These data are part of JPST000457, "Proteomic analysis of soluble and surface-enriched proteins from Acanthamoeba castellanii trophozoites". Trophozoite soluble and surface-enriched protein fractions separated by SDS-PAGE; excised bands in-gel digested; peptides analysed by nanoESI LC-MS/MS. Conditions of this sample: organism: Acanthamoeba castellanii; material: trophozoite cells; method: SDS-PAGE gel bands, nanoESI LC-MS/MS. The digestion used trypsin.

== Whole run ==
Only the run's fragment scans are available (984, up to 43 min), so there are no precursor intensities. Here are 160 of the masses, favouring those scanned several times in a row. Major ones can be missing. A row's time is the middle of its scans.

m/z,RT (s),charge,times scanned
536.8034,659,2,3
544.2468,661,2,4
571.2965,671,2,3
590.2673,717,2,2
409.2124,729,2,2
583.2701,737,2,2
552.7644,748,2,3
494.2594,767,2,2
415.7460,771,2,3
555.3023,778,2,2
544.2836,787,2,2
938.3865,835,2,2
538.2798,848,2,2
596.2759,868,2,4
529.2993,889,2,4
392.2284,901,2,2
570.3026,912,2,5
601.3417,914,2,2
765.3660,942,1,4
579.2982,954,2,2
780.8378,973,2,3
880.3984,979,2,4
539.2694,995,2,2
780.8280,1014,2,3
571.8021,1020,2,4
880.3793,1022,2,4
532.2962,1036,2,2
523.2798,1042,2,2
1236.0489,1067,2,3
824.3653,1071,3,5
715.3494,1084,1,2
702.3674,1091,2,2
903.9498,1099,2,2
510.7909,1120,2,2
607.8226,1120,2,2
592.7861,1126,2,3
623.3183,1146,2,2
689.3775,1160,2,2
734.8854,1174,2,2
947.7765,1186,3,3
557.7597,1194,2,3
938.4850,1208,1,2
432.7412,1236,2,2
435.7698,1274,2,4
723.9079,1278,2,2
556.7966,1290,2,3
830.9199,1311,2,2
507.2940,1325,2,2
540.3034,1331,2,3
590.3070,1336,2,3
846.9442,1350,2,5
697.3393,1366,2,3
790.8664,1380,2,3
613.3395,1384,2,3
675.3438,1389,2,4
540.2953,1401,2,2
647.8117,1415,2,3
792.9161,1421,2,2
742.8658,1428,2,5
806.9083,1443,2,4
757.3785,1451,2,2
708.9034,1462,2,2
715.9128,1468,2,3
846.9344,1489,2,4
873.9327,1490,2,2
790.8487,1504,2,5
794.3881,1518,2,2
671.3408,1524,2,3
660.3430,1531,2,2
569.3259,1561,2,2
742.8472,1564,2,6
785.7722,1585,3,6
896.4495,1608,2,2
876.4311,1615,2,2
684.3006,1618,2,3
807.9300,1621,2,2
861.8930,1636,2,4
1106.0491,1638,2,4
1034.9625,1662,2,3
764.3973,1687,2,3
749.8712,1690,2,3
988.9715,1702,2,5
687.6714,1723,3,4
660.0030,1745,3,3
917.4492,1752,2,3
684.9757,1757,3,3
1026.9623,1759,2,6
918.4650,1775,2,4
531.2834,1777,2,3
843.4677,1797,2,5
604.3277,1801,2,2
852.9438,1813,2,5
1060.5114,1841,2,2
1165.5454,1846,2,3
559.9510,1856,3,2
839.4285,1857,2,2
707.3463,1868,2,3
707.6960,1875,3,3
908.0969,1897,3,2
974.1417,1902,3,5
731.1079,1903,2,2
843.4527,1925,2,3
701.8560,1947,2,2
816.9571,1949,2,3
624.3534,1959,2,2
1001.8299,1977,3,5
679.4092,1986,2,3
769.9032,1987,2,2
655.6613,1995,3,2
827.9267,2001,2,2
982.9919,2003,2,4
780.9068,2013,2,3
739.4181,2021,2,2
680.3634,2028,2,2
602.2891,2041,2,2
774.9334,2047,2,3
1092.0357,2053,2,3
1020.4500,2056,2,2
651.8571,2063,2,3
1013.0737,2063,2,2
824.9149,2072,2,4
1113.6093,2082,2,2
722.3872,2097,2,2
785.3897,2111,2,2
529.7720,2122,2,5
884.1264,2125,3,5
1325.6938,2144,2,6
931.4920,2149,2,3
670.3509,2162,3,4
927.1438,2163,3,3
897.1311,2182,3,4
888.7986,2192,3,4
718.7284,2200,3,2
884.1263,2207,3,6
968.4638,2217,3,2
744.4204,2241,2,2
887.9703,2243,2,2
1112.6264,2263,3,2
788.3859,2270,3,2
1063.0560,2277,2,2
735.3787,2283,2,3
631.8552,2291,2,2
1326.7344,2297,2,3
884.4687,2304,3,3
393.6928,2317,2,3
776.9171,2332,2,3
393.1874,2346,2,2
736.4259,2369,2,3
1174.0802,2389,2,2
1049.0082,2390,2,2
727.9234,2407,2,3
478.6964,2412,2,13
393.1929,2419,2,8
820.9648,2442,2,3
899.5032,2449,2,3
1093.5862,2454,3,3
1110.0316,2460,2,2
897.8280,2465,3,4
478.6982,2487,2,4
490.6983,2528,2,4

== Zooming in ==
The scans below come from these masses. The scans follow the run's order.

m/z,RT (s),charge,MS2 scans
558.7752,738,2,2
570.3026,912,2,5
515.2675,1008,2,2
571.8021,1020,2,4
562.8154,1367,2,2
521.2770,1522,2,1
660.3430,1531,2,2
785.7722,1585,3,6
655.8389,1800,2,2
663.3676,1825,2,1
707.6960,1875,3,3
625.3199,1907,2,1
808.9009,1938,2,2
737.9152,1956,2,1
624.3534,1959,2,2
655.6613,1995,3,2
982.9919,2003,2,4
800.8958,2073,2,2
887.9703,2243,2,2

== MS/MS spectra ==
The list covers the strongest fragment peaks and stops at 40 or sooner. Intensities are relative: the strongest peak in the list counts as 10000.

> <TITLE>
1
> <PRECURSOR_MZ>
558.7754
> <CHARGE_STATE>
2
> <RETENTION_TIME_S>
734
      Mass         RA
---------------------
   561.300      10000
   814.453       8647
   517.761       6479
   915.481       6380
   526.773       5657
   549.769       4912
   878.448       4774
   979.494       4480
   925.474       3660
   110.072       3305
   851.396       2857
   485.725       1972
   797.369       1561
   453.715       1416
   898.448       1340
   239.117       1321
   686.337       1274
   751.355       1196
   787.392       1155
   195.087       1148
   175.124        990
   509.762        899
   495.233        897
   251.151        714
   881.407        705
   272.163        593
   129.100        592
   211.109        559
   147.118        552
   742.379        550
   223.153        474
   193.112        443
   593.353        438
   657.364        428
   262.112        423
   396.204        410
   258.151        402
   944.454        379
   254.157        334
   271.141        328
Fragment matches: -
Candidate sequences: not identified

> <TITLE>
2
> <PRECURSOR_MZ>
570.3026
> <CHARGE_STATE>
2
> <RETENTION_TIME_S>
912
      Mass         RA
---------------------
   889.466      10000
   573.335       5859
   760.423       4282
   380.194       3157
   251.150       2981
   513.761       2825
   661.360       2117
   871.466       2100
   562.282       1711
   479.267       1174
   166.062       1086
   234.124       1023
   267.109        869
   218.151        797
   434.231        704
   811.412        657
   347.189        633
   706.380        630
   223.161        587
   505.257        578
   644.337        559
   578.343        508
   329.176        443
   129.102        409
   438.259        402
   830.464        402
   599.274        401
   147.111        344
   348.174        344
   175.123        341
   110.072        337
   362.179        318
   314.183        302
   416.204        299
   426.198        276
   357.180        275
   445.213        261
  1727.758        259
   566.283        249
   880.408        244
Fragment matches: -
Candidate sequences: not identified

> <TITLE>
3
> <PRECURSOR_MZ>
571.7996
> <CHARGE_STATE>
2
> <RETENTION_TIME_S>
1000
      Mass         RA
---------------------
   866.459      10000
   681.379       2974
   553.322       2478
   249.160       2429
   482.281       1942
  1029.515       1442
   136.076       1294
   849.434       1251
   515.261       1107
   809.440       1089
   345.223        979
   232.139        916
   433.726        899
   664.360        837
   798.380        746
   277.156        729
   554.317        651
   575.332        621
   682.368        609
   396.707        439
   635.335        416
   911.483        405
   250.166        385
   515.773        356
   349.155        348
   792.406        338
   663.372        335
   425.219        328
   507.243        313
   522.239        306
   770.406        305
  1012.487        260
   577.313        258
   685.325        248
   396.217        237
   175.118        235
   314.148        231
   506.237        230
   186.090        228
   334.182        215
Fragment matches: y1 +R at 175.118, y2 +G at 232.139, y3 +I at 345.223, y4 +H at 482.281, y5 +A at 553.322, y6 +Q at 681.379, y7 +Q at 809.440, y8 +G at 866.459, y8(2+) at 433.726, y9 +Y at 1029.515, y9(2+) at 515.261, b2 +LY at 277.156, b3 +G at 334.182, b7 at 798.380, b8 +I at 911.483, y6-NH3 at 664.360, y7-NH3 at 792.406, y7-NH3(2+) at 396.707, y8-NH3 at 849.434, y8-NH3(2+) at 425.219, y9-NH3 at 1012.487, a2 at 249.160, GQ internal at 186.090, GQQ internal at 314.148, YGQ internal at 349.155, imm Y at 136.076, a2+i at 250.166, y5+i at 554.317
Candidate sequences:
1) LYGQQAHIGR (0.99)

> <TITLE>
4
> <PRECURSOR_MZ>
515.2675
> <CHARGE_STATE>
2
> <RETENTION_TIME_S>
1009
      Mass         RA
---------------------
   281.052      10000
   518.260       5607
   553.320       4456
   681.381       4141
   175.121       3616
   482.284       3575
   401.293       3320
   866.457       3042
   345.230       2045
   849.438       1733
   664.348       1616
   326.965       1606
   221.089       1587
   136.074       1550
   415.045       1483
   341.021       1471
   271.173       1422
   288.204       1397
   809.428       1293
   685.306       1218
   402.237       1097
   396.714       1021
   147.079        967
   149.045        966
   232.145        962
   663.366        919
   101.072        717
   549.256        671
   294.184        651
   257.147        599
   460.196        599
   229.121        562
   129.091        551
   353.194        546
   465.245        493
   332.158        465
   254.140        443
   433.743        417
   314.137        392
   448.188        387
Compared with scan 3, the neutral mass is about 113.06 Da lighter. The peaks in common include scan 3's y1, y2, y3, y4, y5, y6, y7 and y8. Moved by the same mass: scan 3's b7 to 685.306 (b6 here).
Fragment matches: y1 +R at 175.121, y2 +G at 232.145, y3 +I at 345.230, y4 +H at 482.284, y5 +A at 553.320, y6 +Q at 681.381, y7 +Q at 809.428, y8 +G at 866.457, y8(2+) at 433.743, b2 +YG at 221.089, b6 at 685.306, y4-NH3 at 465.245, y6-NH3 at 664.348, y7-NH3(2+) at 396.714, y8-NH3 at 849.438, b4-NH3 at 460.196, imm Q at 101.072, imm Y at 136.074
Candidate sequences:
1) YGQQAHIGR (0.90)

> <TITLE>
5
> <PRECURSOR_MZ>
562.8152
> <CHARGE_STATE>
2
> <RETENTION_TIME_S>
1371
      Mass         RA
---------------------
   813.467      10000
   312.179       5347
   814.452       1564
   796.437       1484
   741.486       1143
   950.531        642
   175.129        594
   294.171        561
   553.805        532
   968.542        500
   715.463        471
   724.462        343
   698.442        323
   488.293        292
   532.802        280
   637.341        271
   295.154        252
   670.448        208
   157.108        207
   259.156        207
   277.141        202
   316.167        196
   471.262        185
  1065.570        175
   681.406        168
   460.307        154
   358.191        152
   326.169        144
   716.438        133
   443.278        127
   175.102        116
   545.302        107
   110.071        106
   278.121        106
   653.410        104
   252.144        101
Fragment matches: y2 +HR at 312.179, y5 +PLD at 637.341, y8 +FAL at 968.542, b4 at 488.293, b6 +PL at 698.442, b7 +D at 813.467, b8 +H at 950.531, y1-H2O at 157.108, y2-H2O at 294.171, y2-NH3 at 295.154, b3-NH3 at 358.191, b4-NH3 at 471.262, b6-NH3 at 681.406, b7-NH3 at 796.437, a4 at 460.307, a6 at 670.448, parent-H2O(2+) at 553.805, PLD internal at 326.169, imm H at 110.071
Candidate sequences:
1) RFALPLDHR (0.99)

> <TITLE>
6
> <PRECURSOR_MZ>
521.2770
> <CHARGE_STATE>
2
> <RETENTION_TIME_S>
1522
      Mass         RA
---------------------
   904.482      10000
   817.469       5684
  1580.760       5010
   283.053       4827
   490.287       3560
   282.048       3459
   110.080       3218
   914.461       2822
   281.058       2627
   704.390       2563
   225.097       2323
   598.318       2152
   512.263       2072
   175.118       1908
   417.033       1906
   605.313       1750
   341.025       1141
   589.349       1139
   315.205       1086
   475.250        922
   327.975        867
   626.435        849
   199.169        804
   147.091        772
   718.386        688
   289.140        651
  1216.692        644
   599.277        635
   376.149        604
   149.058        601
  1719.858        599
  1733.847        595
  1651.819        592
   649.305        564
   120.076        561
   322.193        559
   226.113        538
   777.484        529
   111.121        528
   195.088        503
Fragment matches: y1 +R at 175.118, y4 +AIM at 490.287, y5 +D at 605.313, y6 +V at 704.390, y7 +L at 817.469, y8 +S at 904.482, b2 +HS at 225.097, y2-NH3 at 289.140, b7-H2O at 718.386, parent-H2O(2+) at 512.263
Candidate sequences:
1) HSLVDAIMR (0.99)

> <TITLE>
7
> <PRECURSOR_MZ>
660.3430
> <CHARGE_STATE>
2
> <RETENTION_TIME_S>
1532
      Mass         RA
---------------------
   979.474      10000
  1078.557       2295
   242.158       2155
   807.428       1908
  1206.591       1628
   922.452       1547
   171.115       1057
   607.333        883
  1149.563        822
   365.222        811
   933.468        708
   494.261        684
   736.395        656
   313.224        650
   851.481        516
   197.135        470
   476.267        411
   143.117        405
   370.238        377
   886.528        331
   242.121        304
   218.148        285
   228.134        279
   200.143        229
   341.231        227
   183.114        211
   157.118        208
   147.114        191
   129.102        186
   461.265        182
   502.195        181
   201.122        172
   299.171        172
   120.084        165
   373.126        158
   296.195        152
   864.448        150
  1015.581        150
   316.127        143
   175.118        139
Fragment matches: y1 +K at 147.114, y10 at 1078.557, y11 +A at 1149.563, y12 +G at 1206.591, b2 +IG at 171.115, b3 +A at 242.158, y1-H2O at 129.102, a2 at 143.117
Candidate sequences:
1) IGATVSSLPE(me)GM(ox)K (0.25)
2) IGFEYERLHR (0.10)
Another sequence also explains some of the peaks.

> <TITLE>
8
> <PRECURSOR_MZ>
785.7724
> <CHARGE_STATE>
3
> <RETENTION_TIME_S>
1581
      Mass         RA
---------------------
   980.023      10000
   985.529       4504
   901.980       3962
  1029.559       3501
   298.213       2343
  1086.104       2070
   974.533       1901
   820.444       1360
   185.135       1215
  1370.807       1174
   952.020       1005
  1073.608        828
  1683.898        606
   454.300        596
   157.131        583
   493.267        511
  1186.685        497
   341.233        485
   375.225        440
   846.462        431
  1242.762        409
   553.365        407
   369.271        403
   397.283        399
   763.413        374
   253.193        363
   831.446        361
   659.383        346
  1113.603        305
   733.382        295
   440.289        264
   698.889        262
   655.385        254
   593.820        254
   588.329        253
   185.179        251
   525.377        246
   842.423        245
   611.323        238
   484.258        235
Fragment matches: y3 +VEK at 375.225, y5 +NV at 588.329, y6 +A at 659.383, y8 +TA at 831.446, y10 +PG at 985.529, y10(2+) at 493.267, y11 +Q at 1113.603, y19(2+) at 1029.559, y20(2+) +L at 1086.104, b2 +AI at 185.135, b3 +L at 298.213, b11 at 1242.762, b12 +Q at 1370.807, y10-H2O(2+) at 484.258, a2 at 157.131, ILIG internal at 397.283
Candidate sequences:
1) AILIGVYNE(me)K(me)IQPGTAANVVEK (0.35)

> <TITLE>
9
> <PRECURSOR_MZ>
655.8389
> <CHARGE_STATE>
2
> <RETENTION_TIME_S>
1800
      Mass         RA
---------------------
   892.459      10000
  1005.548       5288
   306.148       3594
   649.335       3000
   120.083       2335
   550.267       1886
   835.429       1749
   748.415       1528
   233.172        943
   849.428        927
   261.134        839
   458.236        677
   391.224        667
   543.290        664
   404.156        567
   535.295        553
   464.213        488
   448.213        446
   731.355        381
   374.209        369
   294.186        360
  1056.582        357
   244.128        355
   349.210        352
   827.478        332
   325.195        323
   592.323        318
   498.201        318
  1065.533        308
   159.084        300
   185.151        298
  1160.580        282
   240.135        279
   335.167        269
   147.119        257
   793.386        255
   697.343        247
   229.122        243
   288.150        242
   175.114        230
Fragment matches: y5 at 550.267, y6 +V at 649.335, y7 +V at 748.415, y8 +S at 835.429, y9 +G at 892.459, y10 +L at 1005.548, b3 +TGF at 306.148, y7-NH3 at 731.355, b5-H2O at 458.236, GSV internal at 244.128, SNMA internal at 404.156, imm F at 120.083
Candidate sequences:
1) TGFLGSVVSNMAK (0.99)

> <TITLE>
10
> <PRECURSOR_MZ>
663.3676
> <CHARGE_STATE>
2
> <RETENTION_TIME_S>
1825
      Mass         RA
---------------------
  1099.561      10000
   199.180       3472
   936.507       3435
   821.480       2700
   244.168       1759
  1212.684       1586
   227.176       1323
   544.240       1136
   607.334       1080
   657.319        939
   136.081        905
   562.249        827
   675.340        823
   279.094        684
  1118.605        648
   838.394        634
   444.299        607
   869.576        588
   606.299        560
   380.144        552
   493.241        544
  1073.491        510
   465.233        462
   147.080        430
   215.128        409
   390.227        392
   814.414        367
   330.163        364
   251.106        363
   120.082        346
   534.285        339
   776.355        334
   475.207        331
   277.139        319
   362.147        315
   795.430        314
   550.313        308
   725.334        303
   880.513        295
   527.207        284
Fragment matches: y2 +PK at 244.168, y4 +SL at 444.299, y5 +Y at 607.334, y7 +TL at 821.480, y8 +D at 936.507, y9 +Y at 1099.561, y10 +L at 1212.684, b2 +LL at 227.176, b3 +Y at 390.227, b5 +DT at 606.299, a2 at 199.180, YS internal at 251.106, YD internal at 279.094, DTL internal at 330.163, YDT internal at 380.144, TLYS internal at 465.233
Candidate sequences:
1) LLYDTLYSLPK (0.99)

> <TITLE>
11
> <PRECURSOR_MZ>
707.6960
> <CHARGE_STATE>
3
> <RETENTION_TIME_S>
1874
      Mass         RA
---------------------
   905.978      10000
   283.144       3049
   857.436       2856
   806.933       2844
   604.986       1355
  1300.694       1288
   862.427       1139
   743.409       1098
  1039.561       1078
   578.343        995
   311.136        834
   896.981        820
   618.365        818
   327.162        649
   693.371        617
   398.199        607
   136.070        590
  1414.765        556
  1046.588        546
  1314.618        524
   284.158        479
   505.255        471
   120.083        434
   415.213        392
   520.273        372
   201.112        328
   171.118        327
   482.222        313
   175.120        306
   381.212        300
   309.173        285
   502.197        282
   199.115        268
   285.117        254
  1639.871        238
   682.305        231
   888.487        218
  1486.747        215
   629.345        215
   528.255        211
Fragment matches: y1 +R at 175.120, y4 +QFK at 578.343, y5 +D at 693.371, y8 +AFK at 1039.561, y8(2+) at 520.273, y10 +NF at 1300.694, y13(2+) +QAL at 806.933, y14(2+) +T at 857.436, y15(2+) +P at 905.978, b2 +YF at 311.136, y15-H2O(2+) at 896.981, a2 at 283.144, PTQ internal at 327.162, PTQA internal at 398.199, imm F at 120.083
Candidate sequences:
1) YFPTQALNFAFKDQFKR (0.99)

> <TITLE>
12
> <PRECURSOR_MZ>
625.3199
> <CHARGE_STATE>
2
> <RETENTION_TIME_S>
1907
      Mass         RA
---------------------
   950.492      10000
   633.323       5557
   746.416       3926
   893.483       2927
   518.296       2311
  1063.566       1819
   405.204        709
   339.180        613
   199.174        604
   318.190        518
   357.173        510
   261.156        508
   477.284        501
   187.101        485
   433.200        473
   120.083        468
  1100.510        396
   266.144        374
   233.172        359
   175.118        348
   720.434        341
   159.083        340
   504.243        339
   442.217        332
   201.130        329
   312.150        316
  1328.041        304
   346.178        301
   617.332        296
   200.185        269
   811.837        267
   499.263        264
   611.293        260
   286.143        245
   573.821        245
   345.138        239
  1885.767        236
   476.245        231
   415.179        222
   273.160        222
Fragment matches: y1 +R at 175.118, y3 +TE at 405.204, y4 +L at 518.296, y5 +D at 633.323, y6 +L at 746.416, y7 +F at 893.483, y8 +G at 950.492, y9 +L at 1063.566, b4 at 357.173, b5 +F at 504.243, b6 +L at 617.332, y2-H2O at 286.143, b4-H2O at 339.180, a5 at 476.245, FL internal at 261.156, DLGF internal at 433.200, imm F at 120.083
Candidate sequences:
1) ADLGFLDLTER (0.99)

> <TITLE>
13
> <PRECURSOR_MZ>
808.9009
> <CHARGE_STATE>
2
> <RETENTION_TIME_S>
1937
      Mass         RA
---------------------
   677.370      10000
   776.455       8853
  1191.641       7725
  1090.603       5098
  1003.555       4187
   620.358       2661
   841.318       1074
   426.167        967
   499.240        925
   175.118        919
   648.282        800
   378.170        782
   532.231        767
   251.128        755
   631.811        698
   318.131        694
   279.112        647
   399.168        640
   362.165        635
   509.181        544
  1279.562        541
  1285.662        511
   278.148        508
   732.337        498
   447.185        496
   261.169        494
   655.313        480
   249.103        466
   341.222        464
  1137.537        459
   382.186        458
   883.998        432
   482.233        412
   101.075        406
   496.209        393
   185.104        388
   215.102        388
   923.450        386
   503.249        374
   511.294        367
Fragment matches: y1 +R at 175.118, y5 at 620.358, y6 +G at 677.370, y7 +V at 776.455, y9 +NL at 1003.555, y10 +S at 1090.603, y11 +T at 1191.641, b2 +MF at 279.112, b3 +M(ox) at 426.167, b4-H2O at 509.181, b11-CH4SO at 1137.537, a2 at 251.128
Candidate sequences:
1) MFM(ox)TSNLVGGFLQR (0.85)

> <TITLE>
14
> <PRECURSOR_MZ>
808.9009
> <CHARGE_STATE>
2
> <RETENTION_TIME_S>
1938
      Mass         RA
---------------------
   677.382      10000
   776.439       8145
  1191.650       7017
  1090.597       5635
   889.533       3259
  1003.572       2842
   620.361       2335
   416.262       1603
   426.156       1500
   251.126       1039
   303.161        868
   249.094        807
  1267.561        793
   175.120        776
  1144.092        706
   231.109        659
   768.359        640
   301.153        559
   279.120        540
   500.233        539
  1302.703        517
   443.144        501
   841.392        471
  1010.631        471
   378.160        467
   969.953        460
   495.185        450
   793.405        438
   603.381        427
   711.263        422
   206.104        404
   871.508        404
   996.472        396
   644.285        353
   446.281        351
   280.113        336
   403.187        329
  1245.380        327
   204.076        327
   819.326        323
Same precursor as scan 13 and at about the same time. Shared peaks include that scan's b3, y1, y5, y6, y7, y9, y10 and y11.
Fragment matches: y1 +R at 175.120, y3 +LQ at 416.262, y5 +GF at 620.361, y6 +G at 677.382, y7 +V at 776.439, y8 +L at 889.533, y9 +N at 1003.572, y10 +S at 1090.597, y11 +T at 1191.650, b2 +MF at 279.120, b3 +M(ox) at 426.156, b6-NH3 at 711.263, a2 at 251.126, M(ox)T internal at 249.094
Candidate sequences:
1) MFM(ox)TSNLVGGFLQR (0.85)

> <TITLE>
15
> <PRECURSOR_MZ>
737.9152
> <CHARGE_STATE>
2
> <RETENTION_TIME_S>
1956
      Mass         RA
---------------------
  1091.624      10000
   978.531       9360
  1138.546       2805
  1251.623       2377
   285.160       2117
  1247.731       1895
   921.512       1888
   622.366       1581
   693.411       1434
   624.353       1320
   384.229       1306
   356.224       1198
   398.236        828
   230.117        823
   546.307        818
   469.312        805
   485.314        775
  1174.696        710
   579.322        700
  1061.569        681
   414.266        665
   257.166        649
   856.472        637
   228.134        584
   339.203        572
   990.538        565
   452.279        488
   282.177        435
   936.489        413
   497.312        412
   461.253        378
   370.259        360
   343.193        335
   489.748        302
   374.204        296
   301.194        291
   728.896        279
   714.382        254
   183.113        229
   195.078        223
Fragment matches: y3 +GPK at 301.194, y4 +L at 414.266, y5 +A at 485.314, y6 +H at 622.366, y7 +A at 693.411, y9 +DL at 921.512, y9(2+) at 461.253, y10 +G at 978.531, y11 +L at 1091.624, y11(2+) at 546.307, y13 +GV at 1247.731, y13(2+) at 624.353, b3 +GAV at 228.134, b4 +G at 285.160, b5 +V at 384.229, b6 +L at 497.312, b11 at 990.538, b12 +A at 1061.569, b13 +L at 1174.696, a4 at 257.166, a5 at 356.224, a6 at 469.312, parent-H2O(2+) at 728.896, ALGP internal at 339.203
Candidate sequences:
1) GAVGVLGDLAHALGPK (0.99)

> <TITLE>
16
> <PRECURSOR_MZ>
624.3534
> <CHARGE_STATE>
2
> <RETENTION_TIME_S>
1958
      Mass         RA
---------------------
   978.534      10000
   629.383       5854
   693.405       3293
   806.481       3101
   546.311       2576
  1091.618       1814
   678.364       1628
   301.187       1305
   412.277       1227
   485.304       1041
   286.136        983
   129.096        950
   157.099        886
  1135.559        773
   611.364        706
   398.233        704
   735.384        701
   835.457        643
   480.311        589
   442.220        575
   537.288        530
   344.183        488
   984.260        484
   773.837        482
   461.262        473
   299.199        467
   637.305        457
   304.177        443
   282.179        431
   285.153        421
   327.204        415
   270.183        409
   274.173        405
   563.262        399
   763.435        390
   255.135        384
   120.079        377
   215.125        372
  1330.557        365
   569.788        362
Against scan 15, the neutral mass is about 227.12 Da lighter. The peaks in common include scan 15's y3, y5, y7, y9(2+), y10, y11 and y11(2+). Moved by the same mass: scan 15's b5 to 157.099 (b2 here), b6 to 270.183 (b3 here).
Fragment matches: y3 +GPK at 301.187, y5 +AL at 485.304, y7 +AH at 693.405, y8 +L at 806.481, y9(2+) +D at 461.262, y10 +G at 978.534, y11 +L at 1091.618, y11(2+) at 546.311, b2 +GV at 157.099, b3 +L at 270.183, b4 +G at 327.204, b5 +D at 442.220, b6-H2O at 537.288, LGD internal at 286.136
Candidate sequences:
1) GVLGDLAHALGPK (0.99)

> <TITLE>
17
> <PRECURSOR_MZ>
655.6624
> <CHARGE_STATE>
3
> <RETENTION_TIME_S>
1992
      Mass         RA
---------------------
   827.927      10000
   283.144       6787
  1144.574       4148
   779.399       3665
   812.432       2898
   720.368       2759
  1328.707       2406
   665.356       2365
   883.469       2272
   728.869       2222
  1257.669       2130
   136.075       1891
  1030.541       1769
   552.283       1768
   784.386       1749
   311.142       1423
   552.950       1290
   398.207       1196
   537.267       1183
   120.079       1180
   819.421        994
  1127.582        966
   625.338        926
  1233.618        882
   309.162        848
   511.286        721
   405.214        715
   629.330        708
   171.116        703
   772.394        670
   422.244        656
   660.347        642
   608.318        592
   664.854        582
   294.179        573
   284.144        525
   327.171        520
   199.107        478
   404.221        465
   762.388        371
Relative to scan 11, this peptide measures about 156.10 Da lighter. Recurring here: scan 11's b2. Shifted by that mass, divided by the ion's charge: that scan's y4 to 422.244 (y3 here), y5 to 537.267 (y4 here), y8 to 883.469 (y7 here), y10 to 1144.574 (y9 here), y13(2+) to 728.869 (y12(2+) here).
Fragment matches: y2 +FK at 294.179, y3 +Q at 422.244, y4 +D at 537.267, y5 +K at 665.356, y6 +F at 812.432, y7 +A at 883.469, y8 +F at 1030.541, y9 +N at 1144.574, y10 +L at 1257.669, y10(2+) at 629.330, y11 +A at 1328.707, y11(2+) at 664.854, y12(2+) +Q at 728.869, y13(2+) +T at 779.399, y14(2+) +P at 827.927, y14(3+) at 552.283, b2 +YF at 311.142, b13(2+) at 772.394, y3-NH3 at 405.214, y6-NH3(2+) at 398.207, y9-NH3 at 1127.582, y12-NH3(2+) at 720.368, y14-NH3(2+) at 819.421, a2 at 283.144, PT-CO internal at 171.116, PT internal at 199.107, PTQ internal at 327.171, PTQAL internal at 511.286, PTQALN internal at 625.338, imm F at 120.079, imm Y at 136.075, a2+i at 284.144
Candidate sequences:
1) YFPTQALNFAFKDQFK (0.99)

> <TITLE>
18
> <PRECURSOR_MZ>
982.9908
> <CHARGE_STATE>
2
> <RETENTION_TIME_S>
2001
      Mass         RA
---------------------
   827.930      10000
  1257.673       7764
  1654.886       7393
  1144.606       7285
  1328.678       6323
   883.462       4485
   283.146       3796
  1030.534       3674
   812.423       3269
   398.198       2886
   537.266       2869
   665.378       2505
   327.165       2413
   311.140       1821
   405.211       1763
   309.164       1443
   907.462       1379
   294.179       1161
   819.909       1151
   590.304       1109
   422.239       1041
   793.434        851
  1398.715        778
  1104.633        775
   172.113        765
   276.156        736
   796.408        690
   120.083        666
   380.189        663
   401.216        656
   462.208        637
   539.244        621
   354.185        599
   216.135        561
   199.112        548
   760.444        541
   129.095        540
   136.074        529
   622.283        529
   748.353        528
The same neutral mass as scan 17, at another charge and at about the same time. Shared peaks include that scan's y3, y4, y6, y7, y8, y10, y11 and y14(2+).
Fragment matches: y2 +FK at 294.179, y3 +Q at 422.239, y4 +D at 537.266, y5 +K at 665.378, y6 +F at 812.423, y7 +A at 883.462, y8 +F at 1030.534, y9 +N at 1144.606, y10 +L at 1257.673, y11 +A at 1328.678, y14 +PTQ at 1654.886, y14(2+) at 827.930, b2 +YF at 311.140, y3-NH3 at 405.211, a2 at 283.146, a3 at 380.189, PTQ internal at 327.165, PTQA internal at 398.198, imm F at 120.083, imm Y at 136.074
Candidate sequences:
1) YFPTQALNFAFKDQFK (0.99)

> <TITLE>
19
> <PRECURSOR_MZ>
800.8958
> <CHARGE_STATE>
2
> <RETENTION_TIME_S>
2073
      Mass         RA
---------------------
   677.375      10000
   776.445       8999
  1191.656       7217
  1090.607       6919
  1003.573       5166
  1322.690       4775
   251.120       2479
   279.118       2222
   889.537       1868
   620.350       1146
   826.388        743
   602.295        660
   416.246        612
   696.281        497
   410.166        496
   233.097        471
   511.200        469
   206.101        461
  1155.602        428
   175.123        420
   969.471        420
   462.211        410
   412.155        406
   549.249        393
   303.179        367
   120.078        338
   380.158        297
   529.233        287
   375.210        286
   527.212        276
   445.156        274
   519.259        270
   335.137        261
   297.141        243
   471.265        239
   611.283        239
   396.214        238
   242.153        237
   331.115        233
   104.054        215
Relative to scan 13, the neutral mass is about 16.01 Da lighter. Recurring here: that scan's b2, y1, y5, y6, y7, y9, y10 and y11. Shifted by that mass: scan 13's b3 to 410.166.
Fragment matches: y1 +R at 175.123, y2 +Q at 303.179, y5 +GFL at 620.350, y6 +G at 677.375, y7 +V at 776.445, y8 +L at 889.537, y9 +N at 1003.573, y10 +S at 1090.607, y11 +T at 1191.656, y12 +M at 1322.690, b2 +MF at 279.118, b3 +M at 410.166, b4 +T at 511.200, a2 at 251.120, MT internal at 233.097, LQ internal at 242.153, GGFL internal at 375.210, imm M at 104.054, imm F at 120.078
Candidate sequences:
1) MFMTSNLVGGFLQR (0.99)

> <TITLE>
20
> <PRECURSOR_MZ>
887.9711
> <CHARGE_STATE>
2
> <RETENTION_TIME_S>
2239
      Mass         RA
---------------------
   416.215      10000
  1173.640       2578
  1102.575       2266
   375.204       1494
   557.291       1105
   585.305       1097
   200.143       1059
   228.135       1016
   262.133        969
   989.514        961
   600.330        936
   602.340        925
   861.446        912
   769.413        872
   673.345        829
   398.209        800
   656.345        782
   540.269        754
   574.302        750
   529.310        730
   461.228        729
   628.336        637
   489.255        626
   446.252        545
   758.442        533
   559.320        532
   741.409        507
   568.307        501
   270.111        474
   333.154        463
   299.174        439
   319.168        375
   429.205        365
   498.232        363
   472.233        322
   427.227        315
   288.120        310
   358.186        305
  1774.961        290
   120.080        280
Fragment matches: -
Candidate sequences: no confident match

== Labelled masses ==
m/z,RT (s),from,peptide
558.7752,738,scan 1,not assigned
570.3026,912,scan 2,not assigned
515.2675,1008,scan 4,YGQQAHIGR
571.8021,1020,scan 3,LYGQQAHIGR
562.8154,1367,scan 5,RFALPLDHR
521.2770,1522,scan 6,HSLVDAIMR
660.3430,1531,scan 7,IGATVSSLPE(me)GM(ox)K (only a guess)
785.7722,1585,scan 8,AILIGVYNE(me)K(me)IQPGTAANVVEK (only a guess)
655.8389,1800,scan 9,TGFLGSVVSNMAK
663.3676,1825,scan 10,LLYDTLYSLPK
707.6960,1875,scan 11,YFPTQALNFAFKDQFKR
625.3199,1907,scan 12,ADLGFLDLTER
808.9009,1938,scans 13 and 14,MFM(ox)TSNLVGGFLQR
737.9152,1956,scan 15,GAVGVLGDLAHALGPK
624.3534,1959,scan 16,GVLGDLAHALGPK
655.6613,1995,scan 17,YFPTQALNFAFKDQFK
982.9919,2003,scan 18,YFPTQALNFAFKDQFK
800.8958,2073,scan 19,MFMTSNLVGGFLQR
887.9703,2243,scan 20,not assigned